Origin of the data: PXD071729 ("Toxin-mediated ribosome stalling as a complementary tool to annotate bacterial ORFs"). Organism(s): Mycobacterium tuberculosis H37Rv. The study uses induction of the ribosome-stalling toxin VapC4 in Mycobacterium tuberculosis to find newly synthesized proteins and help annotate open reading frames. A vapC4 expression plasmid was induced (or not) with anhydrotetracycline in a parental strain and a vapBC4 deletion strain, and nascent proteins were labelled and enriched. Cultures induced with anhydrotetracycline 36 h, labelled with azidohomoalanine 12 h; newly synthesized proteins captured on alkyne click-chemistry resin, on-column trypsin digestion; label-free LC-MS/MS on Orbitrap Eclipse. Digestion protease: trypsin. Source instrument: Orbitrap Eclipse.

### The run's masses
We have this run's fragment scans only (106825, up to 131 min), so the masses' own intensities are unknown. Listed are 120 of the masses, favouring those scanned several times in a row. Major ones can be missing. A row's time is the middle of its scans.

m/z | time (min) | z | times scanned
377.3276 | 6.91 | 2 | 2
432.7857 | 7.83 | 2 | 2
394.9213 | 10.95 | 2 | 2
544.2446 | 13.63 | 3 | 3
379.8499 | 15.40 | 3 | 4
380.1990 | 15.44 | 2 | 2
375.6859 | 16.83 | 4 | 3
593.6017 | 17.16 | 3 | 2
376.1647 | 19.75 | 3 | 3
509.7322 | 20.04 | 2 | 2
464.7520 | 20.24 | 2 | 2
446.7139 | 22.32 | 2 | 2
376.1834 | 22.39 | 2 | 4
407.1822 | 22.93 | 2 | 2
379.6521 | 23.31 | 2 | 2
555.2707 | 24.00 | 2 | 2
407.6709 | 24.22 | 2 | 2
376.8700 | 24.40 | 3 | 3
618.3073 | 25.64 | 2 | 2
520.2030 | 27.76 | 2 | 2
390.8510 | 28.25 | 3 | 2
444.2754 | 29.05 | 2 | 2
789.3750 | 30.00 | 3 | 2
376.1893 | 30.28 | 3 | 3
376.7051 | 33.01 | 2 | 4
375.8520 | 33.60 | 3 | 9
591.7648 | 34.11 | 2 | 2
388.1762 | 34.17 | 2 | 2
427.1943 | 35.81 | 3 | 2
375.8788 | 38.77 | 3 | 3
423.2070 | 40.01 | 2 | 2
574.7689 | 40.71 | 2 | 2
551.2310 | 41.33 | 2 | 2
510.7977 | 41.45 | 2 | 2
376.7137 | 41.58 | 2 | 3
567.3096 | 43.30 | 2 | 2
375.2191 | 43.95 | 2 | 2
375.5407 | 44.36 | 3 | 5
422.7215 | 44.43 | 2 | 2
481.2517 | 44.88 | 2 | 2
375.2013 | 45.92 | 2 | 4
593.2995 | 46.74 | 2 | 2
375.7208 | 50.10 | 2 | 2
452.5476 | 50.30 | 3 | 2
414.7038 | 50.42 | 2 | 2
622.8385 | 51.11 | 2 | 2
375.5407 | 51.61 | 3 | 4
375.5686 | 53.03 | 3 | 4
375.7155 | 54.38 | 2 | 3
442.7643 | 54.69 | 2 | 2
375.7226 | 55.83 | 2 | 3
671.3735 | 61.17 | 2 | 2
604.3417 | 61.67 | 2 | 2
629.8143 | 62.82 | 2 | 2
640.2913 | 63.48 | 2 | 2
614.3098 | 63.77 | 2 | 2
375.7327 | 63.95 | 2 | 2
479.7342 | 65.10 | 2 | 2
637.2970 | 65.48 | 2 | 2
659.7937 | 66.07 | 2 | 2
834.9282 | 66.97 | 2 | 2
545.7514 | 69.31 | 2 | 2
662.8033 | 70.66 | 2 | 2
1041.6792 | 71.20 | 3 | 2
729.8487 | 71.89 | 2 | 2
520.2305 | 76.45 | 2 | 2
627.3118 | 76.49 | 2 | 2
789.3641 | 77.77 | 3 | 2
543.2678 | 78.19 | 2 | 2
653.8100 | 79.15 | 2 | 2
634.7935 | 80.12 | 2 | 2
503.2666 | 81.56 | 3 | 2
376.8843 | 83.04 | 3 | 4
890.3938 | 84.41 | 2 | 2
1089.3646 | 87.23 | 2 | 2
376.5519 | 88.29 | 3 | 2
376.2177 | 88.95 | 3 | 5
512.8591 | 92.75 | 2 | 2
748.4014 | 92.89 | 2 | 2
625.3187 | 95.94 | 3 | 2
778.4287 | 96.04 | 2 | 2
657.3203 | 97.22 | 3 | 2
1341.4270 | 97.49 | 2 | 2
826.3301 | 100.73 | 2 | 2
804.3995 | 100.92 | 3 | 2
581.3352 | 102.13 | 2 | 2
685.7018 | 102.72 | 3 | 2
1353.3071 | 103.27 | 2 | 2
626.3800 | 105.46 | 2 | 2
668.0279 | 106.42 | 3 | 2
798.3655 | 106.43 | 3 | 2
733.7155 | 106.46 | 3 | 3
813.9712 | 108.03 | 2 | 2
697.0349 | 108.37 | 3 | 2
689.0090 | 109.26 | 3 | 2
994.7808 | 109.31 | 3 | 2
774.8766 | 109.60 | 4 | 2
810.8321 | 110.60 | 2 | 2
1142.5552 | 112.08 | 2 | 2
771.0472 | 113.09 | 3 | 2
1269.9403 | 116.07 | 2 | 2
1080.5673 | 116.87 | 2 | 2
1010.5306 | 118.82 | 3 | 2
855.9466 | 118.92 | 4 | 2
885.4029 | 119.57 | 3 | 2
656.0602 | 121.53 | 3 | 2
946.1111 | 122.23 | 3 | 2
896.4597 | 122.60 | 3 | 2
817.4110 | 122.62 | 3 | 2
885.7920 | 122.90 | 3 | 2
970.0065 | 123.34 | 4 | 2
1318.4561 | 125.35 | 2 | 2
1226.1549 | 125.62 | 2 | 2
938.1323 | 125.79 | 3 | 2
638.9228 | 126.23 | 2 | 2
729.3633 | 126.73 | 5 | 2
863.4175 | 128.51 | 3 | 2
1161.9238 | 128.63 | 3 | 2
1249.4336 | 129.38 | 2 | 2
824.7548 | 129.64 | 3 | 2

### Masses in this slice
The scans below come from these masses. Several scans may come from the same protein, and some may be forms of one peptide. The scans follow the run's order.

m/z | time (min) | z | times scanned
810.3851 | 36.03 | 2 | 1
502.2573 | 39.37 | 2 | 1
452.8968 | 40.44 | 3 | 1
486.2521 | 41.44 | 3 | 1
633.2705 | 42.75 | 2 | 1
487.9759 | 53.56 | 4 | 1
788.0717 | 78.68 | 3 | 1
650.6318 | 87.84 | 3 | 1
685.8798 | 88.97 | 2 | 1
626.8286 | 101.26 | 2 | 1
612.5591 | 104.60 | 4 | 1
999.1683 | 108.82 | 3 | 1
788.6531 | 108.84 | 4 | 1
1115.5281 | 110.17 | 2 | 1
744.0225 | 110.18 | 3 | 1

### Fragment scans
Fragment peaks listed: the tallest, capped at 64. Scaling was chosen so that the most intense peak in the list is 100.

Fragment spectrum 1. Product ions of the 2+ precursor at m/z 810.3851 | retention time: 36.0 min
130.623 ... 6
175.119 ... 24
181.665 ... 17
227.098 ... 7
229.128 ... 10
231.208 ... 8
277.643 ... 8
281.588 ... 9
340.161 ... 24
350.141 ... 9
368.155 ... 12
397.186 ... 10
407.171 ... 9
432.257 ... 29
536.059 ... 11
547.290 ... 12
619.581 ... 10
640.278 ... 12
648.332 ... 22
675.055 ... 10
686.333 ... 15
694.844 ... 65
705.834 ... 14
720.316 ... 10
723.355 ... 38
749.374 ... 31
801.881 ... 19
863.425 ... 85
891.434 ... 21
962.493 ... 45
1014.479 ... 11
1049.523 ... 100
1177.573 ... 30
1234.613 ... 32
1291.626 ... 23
Peak annotations: 175.119 -> y1; 432.257 -> y4; 648.332 -> y6; 749.374 -> y7; 863.425 -> y8; 962.493 -> y9; 1049.523 -> y10; 1177.573 -> y11; 1234.613 -> y12; 1291.626 -> y13; 694.844 -> y14^2; 723.355 -> y15^2; 686.333 -> y14-NH3^2; 368.155 -> b5-H2O; 340.161 -> int(PGGQ)
Candidates: {"SSGPGGQSVNTTDSAVR": "very high"}
Protein: Peptide chain release factor 2 (prfB, P9WHG1)

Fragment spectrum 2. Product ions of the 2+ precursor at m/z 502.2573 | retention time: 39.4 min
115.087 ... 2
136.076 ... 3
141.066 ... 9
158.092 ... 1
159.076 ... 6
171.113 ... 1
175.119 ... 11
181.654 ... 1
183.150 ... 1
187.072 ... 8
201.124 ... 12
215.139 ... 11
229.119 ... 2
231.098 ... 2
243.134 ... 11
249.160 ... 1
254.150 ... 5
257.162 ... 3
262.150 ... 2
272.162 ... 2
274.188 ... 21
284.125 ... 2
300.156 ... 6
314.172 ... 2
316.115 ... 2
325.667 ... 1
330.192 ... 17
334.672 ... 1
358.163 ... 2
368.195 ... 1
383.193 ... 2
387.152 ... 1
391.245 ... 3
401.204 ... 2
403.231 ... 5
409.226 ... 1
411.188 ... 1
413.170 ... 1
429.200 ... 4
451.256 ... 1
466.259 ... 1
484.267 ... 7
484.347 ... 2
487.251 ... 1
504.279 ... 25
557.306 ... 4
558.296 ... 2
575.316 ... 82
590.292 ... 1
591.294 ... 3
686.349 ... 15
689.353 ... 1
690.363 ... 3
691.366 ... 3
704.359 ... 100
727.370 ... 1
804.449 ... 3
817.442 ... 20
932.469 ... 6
Peak annotations: 175.119 -> y1; 274.188 -> y2; 403.231 -> y3; 504.279 -> y4; 575.316 -> y5; 704.359 -> y6; 817.442 -> y7; 409.226 -> y7^2; 932.469 -> y8; 187.072 -> b2; 300.156 -> b3; 429.200 -> b4; 158.092 -> y1-NH3; 257.162 -> y2-NH3; 487.251 -> y4-NH3; 557.306 -> y5-H2O; 686.349 -> y6-H2O; 411.188 -> b4-H2O; 159.076 -> a2; 272.162 -> a3; 401.204 -> a4; 201.124 -> int(DI-CO); 215.139 -> int(IE-CO); 229.119 -> int(DI); 231.098 -> int(TE); 243.134 -> int(IE); 314.172 -> int(IEA); 358.163 -> int(DIE)
Candidates: {"ADIEATEVR": "very high"}
Protein: Peptide chain release factor 2 (prfB, P9WHG1)

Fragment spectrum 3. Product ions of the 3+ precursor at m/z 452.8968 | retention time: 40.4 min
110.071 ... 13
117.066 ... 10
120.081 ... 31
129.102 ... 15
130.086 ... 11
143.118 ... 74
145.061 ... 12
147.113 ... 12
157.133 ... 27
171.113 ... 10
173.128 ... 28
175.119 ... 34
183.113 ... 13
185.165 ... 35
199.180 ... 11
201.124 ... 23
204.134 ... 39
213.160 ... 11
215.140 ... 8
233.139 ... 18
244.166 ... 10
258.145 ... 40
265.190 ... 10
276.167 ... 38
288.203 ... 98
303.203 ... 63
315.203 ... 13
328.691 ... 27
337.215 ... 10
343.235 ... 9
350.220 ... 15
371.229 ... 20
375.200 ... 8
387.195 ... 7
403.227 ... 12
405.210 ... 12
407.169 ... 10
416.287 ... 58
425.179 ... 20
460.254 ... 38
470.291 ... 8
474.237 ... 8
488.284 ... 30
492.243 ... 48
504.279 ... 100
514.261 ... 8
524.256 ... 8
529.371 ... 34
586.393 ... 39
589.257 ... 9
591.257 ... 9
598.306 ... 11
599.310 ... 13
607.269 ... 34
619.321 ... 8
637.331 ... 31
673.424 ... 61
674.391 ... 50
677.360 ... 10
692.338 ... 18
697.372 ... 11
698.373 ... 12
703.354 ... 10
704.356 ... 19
Peak annotations: 175.119 -> y1; 276.167 -> y2; 405.210 -> y3; 492.243 -> y4; 607.269 -> y5; 213.160 -> b2; 350.220 -> b3; 637.331 -> b6; 387.195 -> y3-H2O; 474.237 -> y4-H2O; 589.257 -> y5-H2O; 619.321 -> b6-H2O; 185.165 -> a2; 110.071 -> H immonium
Candidates: {"LVHTADLDSETR": "very high"}
Protein: Aminoglycoside 2'-N-acetyltransferase (aac, P9WQG9)

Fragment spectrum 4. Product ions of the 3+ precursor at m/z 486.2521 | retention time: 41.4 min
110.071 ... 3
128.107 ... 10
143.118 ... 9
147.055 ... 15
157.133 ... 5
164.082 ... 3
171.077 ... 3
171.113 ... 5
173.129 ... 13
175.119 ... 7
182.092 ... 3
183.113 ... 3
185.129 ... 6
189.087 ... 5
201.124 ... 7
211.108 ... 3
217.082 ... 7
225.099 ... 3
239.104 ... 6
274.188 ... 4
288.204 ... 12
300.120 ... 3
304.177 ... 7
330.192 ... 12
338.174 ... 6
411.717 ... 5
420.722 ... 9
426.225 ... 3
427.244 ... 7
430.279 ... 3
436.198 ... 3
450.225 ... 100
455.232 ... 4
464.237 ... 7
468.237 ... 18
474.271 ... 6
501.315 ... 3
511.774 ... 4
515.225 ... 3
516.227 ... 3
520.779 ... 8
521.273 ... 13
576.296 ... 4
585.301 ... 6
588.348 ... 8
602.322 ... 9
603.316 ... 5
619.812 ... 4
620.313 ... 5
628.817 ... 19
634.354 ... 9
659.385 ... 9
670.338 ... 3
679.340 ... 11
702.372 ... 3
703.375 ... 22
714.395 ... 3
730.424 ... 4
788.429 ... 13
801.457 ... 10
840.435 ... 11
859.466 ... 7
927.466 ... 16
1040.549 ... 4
Peak annotations: 175.119 -> y1; 288.204 -> y2; 474.271 -> y4; 602.322 -> y5; 703.375 -> y6; 840.435 -> y7; 420.722 -> y7^2; 927.466 -> y8; 464.237 -> y8^2; 1040.549 -> y9; 520.779 -> y9^2; 585.301 -> y10^2; 628.817 -> y11^2; 679.340 -> y12^2; 201.124 -> b2; 411.717 -> y7-H2O^2; 455.232 -> y8-H2O^2; 511.774 -> y9-H2O^2; 576.296 -> y10-H2O^2; 619.812 -> y11-H2O^2; 670.338 -> y12-H2O^2; 183.113 -> b2-H2O; 173.129 -> a2; 110.071 -> H immonium; 620.313 -> y11-H2O^2 iso1
Candidates: {"VTSELSHTQGELR": "very high"}
Protein: Peptide chain release factor 2 (prfB, P9WHG1)
Likely co-fragmented peptide: LAEASAAIAR (2+, m/z 486.78): 185.129 -> b2; 430.279 -> y4; 501.315 -> y5; 588.348 -> y6; 659.385 -> y7; 788.429 -> y8; 859.466 -> y9

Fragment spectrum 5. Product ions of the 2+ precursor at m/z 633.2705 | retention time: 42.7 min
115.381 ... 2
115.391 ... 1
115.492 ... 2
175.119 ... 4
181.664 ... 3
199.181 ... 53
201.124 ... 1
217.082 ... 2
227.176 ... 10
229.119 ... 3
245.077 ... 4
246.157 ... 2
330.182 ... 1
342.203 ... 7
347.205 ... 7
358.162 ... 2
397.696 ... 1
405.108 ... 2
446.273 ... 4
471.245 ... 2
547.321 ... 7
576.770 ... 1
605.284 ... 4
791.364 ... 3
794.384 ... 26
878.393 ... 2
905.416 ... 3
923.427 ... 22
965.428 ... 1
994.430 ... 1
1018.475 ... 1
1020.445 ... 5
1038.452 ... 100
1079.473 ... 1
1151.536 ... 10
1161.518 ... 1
Peak annotations: 175.119 -> y1; 605.284 -> y5; 791.364 -> y6; 878.393 -> y7; 965.428 -> y8; 1079.473 -> y10
Candidates: {"ADGGSSWGNQMR": "high"}
Protein: Peptide chain release factor 2 (prfB, P9WHG1)
Likely co-fragmented peptide: IIDEC[+57.0215]STVTAR (2+, m/z 632.82): 227.176 -> b2; 246.157 -> y2; 342.203 -> b3; 347.205 -> y3; 446.273 -> y4; 471.245 -> b4; 547.321 -> y5; 794.384 -> y7; 923.427 -> y8; 1038.452 -> y9; 1151.536 -> y10

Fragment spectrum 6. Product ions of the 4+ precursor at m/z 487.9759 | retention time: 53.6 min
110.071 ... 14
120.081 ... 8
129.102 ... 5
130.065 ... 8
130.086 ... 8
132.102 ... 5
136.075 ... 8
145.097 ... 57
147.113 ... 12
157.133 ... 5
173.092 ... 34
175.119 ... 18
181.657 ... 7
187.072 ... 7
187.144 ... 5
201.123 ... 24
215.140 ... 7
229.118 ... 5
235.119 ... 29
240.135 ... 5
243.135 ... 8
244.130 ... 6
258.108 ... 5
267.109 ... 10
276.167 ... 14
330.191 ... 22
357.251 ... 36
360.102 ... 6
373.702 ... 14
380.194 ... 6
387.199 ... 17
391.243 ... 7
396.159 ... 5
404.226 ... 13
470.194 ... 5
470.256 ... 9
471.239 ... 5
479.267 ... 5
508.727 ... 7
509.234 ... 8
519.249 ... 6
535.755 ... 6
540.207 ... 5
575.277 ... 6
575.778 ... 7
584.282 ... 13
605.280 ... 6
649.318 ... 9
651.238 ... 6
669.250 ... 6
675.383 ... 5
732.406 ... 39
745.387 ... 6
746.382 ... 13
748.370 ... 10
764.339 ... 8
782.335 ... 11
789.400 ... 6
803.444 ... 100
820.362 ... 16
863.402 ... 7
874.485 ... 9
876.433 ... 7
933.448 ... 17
Peak annotations: 175.119 -> y1; 276.167 -> y2; 404.226 -> y3; 519.249 -> y4; 820.362 -> y6; 933.448 -> y7; 535.755 -> y8^2; 584.282 -> y9^2; 243.135 -> b2; 380.194 -> b3; 509.234 -> b4; 782.335 -> b7; 508.727 -> b9^2; 387.199 -> y3-NH3; 575.277 -> y9-H2O^2; 215.140 -> a2; 764.339 -> int(PHLWDD); 110.071 -> H immonium; 575.778 -> y9-H2O^2 iso1
Candidates: {"LEHEASDPHLWDDQTR": "very high"}
Protein: Peptide chain release factor 2 (prfB, P9WHG1)

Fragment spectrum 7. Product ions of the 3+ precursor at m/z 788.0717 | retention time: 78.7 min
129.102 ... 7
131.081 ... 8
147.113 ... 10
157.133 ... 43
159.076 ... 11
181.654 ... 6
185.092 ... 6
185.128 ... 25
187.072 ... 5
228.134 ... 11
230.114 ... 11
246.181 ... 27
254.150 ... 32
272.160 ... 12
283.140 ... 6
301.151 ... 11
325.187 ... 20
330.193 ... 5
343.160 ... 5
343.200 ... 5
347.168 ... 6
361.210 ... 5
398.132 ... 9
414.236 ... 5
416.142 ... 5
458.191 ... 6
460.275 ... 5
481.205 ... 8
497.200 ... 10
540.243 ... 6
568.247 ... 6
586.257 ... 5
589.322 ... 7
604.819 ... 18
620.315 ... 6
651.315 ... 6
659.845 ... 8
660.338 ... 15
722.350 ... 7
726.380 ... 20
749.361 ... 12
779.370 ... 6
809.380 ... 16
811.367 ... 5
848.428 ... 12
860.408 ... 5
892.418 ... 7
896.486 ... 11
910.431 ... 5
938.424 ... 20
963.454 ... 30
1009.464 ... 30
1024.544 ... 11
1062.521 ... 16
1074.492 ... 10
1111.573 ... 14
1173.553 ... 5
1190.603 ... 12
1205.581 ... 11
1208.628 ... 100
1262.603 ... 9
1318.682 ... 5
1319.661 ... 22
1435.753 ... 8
Peak annotations: 147.113 -> y1; 246.181 -> y2; 361.210 -> y3; 460.275 -> y4; 589.322 -> y5; 726.380 -> y6; 896.486 -> y8; 1024.544 -> y10; 1111.573 -> y11; 1208.628 -> y12; 604.819 -> y12^2; 1435.753 -> y14; 185.128 -> b2; 272.160 -> b3; 343.200 -> b4; 414.236 -> b5; 129.102 -> y1-H2O; 1318.682 -> y13-H2O; 1319.661 -> y13-NH3; 659.845 -> y13-H2O^2; 660.338 -> y13-NH3^2; 254.150 -> b3-H2O; 325.187 -> b4-H2O; 811.367 -> b10-NH3; 910.431 -> b11-NH3; 157.133 -> a2; 131.081 -> int(SA-CO); 159.076 -> int(SA); 185.092 -> int(PS); 187.072 -> int(DA); 228.134 -> int(VQ); 230.114 -> int(SAA); 343.160 -> int(GDAV); 481.205 -> int(HEVD)
Candidates: {"ALSAAGNGDAVVQPSGAGIHEVDVK": "very high"}
Protein: Uncharacterized protein Rv0814c (sseC2, P0CG95)
Likely co-fragmented peptide: LAEGPVAESFVEGDR (2+, m/z 788.39): 347.168 -> y3; 722.350 -> y6; 809.380 -> y7; 938.424 -> y8; 1009.464 -> y9; 1205.581 -> y11; 1262.603 -> y12

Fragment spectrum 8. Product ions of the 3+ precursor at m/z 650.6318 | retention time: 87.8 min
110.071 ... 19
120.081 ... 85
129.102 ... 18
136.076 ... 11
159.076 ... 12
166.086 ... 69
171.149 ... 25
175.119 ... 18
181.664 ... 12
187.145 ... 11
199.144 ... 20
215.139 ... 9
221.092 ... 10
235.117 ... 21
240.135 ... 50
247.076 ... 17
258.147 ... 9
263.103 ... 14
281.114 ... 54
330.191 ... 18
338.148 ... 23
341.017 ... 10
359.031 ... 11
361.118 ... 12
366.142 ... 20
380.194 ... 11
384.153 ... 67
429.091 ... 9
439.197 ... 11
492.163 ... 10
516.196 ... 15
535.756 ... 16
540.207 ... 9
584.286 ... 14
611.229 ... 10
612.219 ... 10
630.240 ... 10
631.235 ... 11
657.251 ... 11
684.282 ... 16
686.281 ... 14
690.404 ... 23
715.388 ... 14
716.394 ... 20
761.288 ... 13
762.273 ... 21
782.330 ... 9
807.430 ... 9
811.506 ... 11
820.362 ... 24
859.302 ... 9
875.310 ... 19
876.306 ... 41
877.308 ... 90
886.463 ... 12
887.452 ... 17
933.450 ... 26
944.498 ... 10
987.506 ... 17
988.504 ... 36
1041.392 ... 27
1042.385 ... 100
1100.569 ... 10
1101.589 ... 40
Peak annotations: 175.119 -> y1; 820.362 -> y6; 933.450 -> y7; 535.756 -> y8^2; 584.286 -> y9^2; 380.194 -> b3; 782.330 -> b7; 215.139 -> a2; 110.071 -> H immonium
Candidates: {"LEHEASDPHLWDDQTR at M+1": "high"}
Protein: Peptide chain release factor 2 (prfB, P9WHG1)

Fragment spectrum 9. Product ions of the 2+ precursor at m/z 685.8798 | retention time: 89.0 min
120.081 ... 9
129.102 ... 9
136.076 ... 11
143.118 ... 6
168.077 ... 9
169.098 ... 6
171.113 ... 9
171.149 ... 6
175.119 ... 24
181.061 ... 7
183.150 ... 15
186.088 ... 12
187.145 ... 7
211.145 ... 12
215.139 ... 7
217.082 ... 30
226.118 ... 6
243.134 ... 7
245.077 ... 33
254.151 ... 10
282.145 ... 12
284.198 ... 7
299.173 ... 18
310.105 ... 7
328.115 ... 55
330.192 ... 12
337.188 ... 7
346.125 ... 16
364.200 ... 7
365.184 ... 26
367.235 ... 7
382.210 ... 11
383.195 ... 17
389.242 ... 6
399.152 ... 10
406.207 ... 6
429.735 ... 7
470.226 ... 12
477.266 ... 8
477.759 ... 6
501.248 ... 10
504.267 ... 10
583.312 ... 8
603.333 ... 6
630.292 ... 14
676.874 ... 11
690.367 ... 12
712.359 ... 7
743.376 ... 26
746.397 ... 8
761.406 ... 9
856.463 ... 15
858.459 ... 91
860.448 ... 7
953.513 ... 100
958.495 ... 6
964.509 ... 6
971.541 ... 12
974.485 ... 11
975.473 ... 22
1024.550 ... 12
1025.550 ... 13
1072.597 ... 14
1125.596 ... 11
Peak annotations: 389.242 -> y3; 504.267 -> y4; 603.333 -> y5; 690.367 -> y6; 761.406 -> y7; 858.459 -> y8; 429.735 -> y8^2; 971.541 -> y9; 1072.597 -> y10; 186.088 -> b2; 299.173 -> b3; 129.102 -> y1-H2O; 477.266 -> y9-H2O^2; 477.759 -> y9-NH3^2; 168.077 -> b2-H2O; 282.145 -> b3-NH3; 382.210 -> b4-H2O; 383.195 -> b4-NH3; 964.509 -> b10-H2O; 676.874 -> precursor-H2O^2; 143.118 -> int(GL-CO); 169.098 -> int(PA); 171.113 -> int(GL); 183.150 -> int(LP-CO); 187.145 -> int(LT-CO); 211.145 -> int(LP); 215.139 -> int(LT); 243.134 -> int(LE); 470.226 -> int(PASVD); 583.312 -> int(PASVDL)
Candidates: {"QGLTLPASVDLEK": "very high"}
Protein: Uncharacterized protein Rv0814c (sseC2, P0CG95)
Likely co-fragmented peptide: DETAPLLEYYR (2+, m/z 685.34): 175.119 -> y1; 245.077 -> b2; 346.125 -> b3; 501.248 -> y3; 630.292 -> y4; 743.376 -> y5; 856.463 -> y6; 953.513 -> y7; 1024.550 -> y8; 1125.596 -> y9

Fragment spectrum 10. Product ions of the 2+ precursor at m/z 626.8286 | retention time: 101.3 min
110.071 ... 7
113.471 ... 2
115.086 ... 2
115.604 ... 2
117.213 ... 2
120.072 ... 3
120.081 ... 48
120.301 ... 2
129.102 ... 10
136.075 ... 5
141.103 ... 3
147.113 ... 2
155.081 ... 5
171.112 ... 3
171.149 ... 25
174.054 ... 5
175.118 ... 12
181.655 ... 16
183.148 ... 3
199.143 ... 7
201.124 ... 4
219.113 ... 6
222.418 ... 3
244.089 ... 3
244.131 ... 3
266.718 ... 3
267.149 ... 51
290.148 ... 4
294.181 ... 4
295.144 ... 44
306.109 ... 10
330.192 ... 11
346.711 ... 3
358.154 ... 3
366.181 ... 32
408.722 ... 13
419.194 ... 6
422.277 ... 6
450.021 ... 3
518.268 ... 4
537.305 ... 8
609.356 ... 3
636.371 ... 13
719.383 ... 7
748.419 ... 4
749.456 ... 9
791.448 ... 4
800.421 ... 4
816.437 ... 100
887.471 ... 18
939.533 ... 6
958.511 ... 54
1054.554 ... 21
Peak annotations: 175.118 -> y1; 719.383 -> y6; 816.437 -> y7; 408.722 -> y7^2; 887.471 -> y8; 958.511 -> y9; 295.144 -> b2; 366.181 -> b3; 267.149 -> a2; 155.081 -> int(PG); 219.113 -> int(FA); 290.148 -> int(FAA); 120.081 -> F immonium
Candidates: {"FFAAPGSWTLR": "very high"}
Protein: Uncharacterized protein Rv0814c (sseC2, P0CG95)

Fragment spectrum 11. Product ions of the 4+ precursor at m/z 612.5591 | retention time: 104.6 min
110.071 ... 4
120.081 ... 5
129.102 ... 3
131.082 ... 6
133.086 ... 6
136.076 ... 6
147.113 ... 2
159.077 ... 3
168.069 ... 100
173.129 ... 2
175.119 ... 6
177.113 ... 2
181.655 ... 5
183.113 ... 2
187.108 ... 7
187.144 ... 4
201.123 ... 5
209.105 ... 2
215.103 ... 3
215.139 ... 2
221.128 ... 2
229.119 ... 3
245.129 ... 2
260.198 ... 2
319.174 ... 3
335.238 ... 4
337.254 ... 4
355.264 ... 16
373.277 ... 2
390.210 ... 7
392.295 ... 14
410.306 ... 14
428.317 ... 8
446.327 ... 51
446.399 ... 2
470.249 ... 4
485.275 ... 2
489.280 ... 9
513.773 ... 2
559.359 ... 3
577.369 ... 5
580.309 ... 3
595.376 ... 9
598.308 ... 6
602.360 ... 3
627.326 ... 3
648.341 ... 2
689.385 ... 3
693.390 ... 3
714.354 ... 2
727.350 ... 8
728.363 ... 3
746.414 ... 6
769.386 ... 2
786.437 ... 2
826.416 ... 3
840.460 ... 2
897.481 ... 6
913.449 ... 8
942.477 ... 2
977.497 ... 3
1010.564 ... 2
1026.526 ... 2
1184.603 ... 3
Peak annotations: 175.119 -> y1; 470.249 -> y4; 598.308 -> y5; 727.350 -> y6; 826.416 -> y7; 913.449 -> y8; 1026.526 -> y9; 513.773 -> y9^2; 1184.603 -> y11; 159.077 -> b2; 714.354 -> b7; 131.082 -> a2; 110.071 -> H immonium; 120.081 -> F immonium; 136.076 -> Y immonium
Candidates: {"SATFAVHAPFAYGTLSVEQGTHR": "high"}
Protein: Peptide chain release factor 2 (prfB, P9WHG1)
Likely co-fragmented peptide: DVLGFLYAQAK (2+, m/z 612.84): 147.113 -> y1; 215.103 -> b2; 580.309 -> y5; 693.390 -> y6; 840.460 -> y7; 897.481 -> y8; 1010.564 -> y9

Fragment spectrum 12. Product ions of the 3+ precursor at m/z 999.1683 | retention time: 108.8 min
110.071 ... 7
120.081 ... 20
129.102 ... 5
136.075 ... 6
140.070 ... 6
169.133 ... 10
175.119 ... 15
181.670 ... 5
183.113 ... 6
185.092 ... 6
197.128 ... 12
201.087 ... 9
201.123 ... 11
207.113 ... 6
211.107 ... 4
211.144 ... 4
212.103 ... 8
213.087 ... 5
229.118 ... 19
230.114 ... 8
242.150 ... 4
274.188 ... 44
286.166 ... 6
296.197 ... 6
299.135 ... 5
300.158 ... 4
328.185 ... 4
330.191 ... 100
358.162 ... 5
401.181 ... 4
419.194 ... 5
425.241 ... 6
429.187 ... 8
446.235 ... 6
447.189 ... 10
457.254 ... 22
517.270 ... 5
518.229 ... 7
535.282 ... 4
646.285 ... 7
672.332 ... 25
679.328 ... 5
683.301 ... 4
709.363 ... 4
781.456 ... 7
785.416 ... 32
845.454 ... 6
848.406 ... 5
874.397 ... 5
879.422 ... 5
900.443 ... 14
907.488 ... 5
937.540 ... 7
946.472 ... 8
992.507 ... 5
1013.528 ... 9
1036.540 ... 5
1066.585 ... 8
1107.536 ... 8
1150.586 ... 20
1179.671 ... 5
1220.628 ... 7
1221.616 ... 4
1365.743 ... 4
Peak annotations: 175.119 -> y1; 274.188 -> y2; 446.235 -> y4; 672.332 -> y6; 785.416 -> y7; 900.443 -> y8; 1013.528 -> y9; 1150.586 -> y10; 848.406 -> y15^2; 946.472 -> y17^2; 230.114 -> b2; 212.103 -> b2-H2O; 213.087 -> b2-NH3; 299.135 -> b3-H2O; 447.189 -> b4-NH3; 518.229 -> b5-NH3; 646.285 -> b6-H2O; 874.397 -> b8-H2O; 169.133 -> int(PV-CO); 197.128 -> int(PV); 201.087 -> int(AE); 201.123 -> int(EV-CO); 211.107 -> int(EV-H2O); 211.144 -> int(LP); 229.118 -> int(EV); 296.197 -> int(PVV); 300.158 -> int(AEV); 328.185 -> int(VEV); 358.162 -> int(EVE); 425.241 -> int(PVVE); 110.071 -> H immonium; 120.081 -> F immonium
Candidates: {"QTSFAEVEVLPVVETTDHIDIPEGDVR": "high"}
Protein: Peptide chain release factor 2 (prfB, P9WHG1)

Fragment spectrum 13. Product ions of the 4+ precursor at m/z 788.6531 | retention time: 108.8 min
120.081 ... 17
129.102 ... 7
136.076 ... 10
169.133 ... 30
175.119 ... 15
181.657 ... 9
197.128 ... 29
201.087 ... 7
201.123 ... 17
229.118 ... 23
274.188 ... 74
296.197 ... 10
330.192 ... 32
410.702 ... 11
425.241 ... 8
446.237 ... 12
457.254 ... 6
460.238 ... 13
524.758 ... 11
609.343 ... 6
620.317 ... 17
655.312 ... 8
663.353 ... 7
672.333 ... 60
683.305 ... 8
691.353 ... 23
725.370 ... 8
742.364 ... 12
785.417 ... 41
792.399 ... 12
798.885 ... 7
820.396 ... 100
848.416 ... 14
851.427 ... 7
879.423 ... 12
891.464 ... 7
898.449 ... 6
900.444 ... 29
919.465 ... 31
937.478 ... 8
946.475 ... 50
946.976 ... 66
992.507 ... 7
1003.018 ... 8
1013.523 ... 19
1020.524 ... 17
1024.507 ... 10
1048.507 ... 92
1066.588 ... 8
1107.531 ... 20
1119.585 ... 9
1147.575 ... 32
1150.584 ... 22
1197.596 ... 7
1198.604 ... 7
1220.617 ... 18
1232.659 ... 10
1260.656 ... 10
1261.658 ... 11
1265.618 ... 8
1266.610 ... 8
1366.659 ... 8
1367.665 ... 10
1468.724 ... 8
Relative to scan 12, this peptide measures about 156.10 Da heavier. Shared peaks include scan 12's y4, y6, y7, y8, y9, y10, y15^2 and y17^2.
Peak annotations: 175.119 -> y1; 274.188 -> y2; 446.237 -> y4; 672.333 -> y6; 785.417 -> y7; 900.444 -> y8; 1013.523 -> y9; 1150.584 -> y10; 1265.618 -> y11; 1366.659 -> y12; 798.885 -> y14^2; 848.416 -> y15^2; 946.475 -> y17^2; 1003.018 -> y18^2; 620.317 -> b5; 691.353 -> b6; 820.396 -> b7; 410.702 -> b7^2; 919.465 -> b8; 460.238 -> b8^2; 1048.507 -> b9; 524.758 -> b9^2; 1147.575 -> b10; 1260.656 -> b11; 655.312 -> y6-NH3; 937.478 -> y17-H2O^2; 992.507 -> b18-H2O^2; 663.353 -> a6; 792.399 -> a7; 891.464 -> a8; 1119.585 -> a10; 1232.659 -> a11; 169.133 -> int(PV-CO); 197.128 -> int(PV); 201.087 -> int(AE); 201.123 -> int(EV-CO); 229.118 -> int(EV); 296.197 -> int(PVV); 425.241 -> int(PVVE); 120.081 -> F immonium; 946.976 -> y17^2 iso1; 1261.658 -> b11 iso1; 1367.665 -> y12 iso1
Candidates: {"RQTSFAEVEVLPVVETTDHIDIPEGDVR": "very high"}
Protein: Peptide chain release factor 2 (prfB, P9WHG1)

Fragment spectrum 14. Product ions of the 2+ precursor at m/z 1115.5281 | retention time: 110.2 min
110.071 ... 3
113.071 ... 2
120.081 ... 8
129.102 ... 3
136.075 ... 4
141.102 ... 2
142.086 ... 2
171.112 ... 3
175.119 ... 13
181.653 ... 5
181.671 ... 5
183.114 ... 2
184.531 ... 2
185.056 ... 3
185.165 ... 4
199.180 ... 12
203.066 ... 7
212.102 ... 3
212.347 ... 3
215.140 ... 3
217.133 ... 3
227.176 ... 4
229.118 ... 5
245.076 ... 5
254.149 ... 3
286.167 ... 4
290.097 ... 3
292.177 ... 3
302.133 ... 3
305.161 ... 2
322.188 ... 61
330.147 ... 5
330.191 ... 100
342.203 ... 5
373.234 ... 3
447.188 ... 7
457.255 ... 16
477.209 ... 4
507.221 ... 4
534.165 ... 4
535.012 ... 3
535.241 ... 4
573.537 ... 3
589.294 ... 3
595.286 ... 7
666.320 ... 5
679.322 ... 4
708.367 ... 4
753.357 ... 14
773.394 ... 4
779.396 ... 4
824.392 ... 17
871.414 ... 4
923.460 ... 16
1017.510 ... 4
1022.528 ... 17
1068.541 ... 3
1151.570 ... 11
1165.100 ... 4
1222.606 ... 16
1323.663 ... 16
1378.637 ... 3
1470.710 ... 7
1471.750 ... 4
Peak annotations: 175.119 -> y1; 322.188 -> y2; 595.286 -> y5; 666.320 -> y6; 753.357 -> y7; 824.392 -> y8; 923.460 -> y9; 1022.528 -> y10; 1151.570 -> y11; 1222.606 -> y12; 1323.663 -> y13; 1470.710 -> y14; 227.176 -> b2; 342.203 -> b3; 305.161 -> y2-NH3; 477.209 -> y4-NH3; 199.180 -> a2; 171.112 -> int(VA); 185.056 -> int(DS-H2O); 203.066 -> int(DS); 229.118 -> int(LD); 245.076 -> int(DE); 290.097 -> int(DSS); 302.133 -> int(TAE); 120.081 -> F immonium
Candidates: {"LLDSSDEFTAEVVASATGDFR": "very high"}
Protein: Uncharacterized protein Rv0814c (sseC2, P0CG95)

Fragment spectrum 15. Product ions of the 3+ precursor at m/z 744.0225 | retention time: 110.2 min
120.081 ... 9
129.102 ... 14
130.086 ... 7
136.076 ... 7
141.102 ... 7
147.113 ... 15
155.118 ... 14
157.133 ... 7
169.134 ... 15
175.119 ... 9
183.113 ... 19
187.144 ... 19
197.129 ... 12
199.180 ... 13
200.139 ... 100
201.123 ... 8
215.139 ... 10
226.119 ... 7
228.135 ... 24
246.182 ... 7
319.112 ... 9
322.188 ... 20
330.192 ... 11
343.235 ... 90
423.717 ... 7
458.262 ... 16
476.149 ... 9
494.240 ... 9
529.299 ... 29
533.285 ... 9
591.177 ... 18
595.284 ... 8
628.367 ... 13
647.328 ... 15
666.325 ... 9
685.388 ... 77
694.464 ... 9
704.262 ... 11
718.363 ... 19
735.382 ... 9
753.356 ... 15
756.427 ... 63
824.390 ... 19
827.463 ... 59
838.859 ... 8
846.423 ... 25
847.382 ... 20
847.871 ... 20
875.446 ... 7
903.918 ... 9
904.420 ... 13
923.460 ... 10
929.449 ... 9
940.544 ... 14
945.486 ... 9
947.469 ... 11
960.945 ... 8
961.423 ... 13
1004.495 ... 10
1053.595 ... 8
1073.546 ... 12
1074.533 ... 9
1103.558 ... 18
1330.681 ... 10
Same neutral mass as scan 14, in a different charge state and at about the same time. The peaks in common include scan 14's y1, y2, y5, y6, y7, y8 and y9.
Peak annotations: 175.119 -> y1; 322.188 -> y2; 494.240 -> y4; 595.284 -> y5; 666.325 -> y6; 753.356 -> y7; 824.390 -> y8; 923.460 -> y9; 199.180 -> a2; 120.081 -> F immonium
Candidates: {"LLDSSDEFTAEVVASATGDFR": "high"}
Protein: Uncharacterized protein Rv0814c (sseC2, P0CG95)

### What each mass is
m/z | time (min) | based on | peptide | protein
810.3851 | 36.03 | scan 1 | SSGPGGQSVNTTDSAVR | prfB
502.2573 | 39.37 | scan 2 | ADIEATEVR | prfB
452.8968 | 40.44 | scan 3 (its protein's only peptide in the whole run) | LVHTADLDSETR | aac (rests on one peptide)
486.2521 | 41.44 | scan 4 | VTSELSHTQGELR | prfB
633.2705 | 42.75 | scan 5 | ADGGSSWGNQMR | prfB
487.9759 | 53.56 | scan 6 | LEHEASDPHLWDDQTR | prfB
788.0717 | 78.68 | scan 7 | ALSAAGNGDAVVQPSGAGIHEVDVK | sseC2
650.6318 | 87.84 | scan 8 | LEHEASDPHLWDDQTR at M+1 | prfB
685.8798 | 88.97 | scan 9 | QGLTLPASVDLEK | sseC2
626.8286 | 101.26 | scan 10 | FFAAPGSWTLR | sseC2
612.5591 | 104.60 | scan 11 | SATFAVHAPFAYGTLSVEQGTHR | prfB
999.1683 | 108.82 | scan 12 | QTSFAEVEVLPVVETTDHIDIPEGDVR | prfB
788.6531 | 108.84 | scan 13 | RQTSFAEVEVLPVVETTDHIDIPEGDVR | prfB
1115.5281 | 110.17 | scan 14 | LLDSSDEFTAEVVASATGDFR | sseC2
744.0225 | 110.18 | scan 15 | LLDSSDEFTAEVVASATGDFR | sseC2

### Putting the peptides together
- Scans 1, 2, 4, 5, 6, 8, 11, 12 and 13: 8 peptides of Peptide chain release factor 2 (prfB, P9WHG1). These scans cover residues 35-50, 54-66, 109-117, 179-201, 214-241, 247-263 and 313-324 of its 371 residues.
- Scans 7, 9, 10, 14 and 15: 4 peptides of Uncharacterized protein Rv0814c (sseC2, P0CG95). These scans cover residues 7-19 and 42-98 of its 100 residues.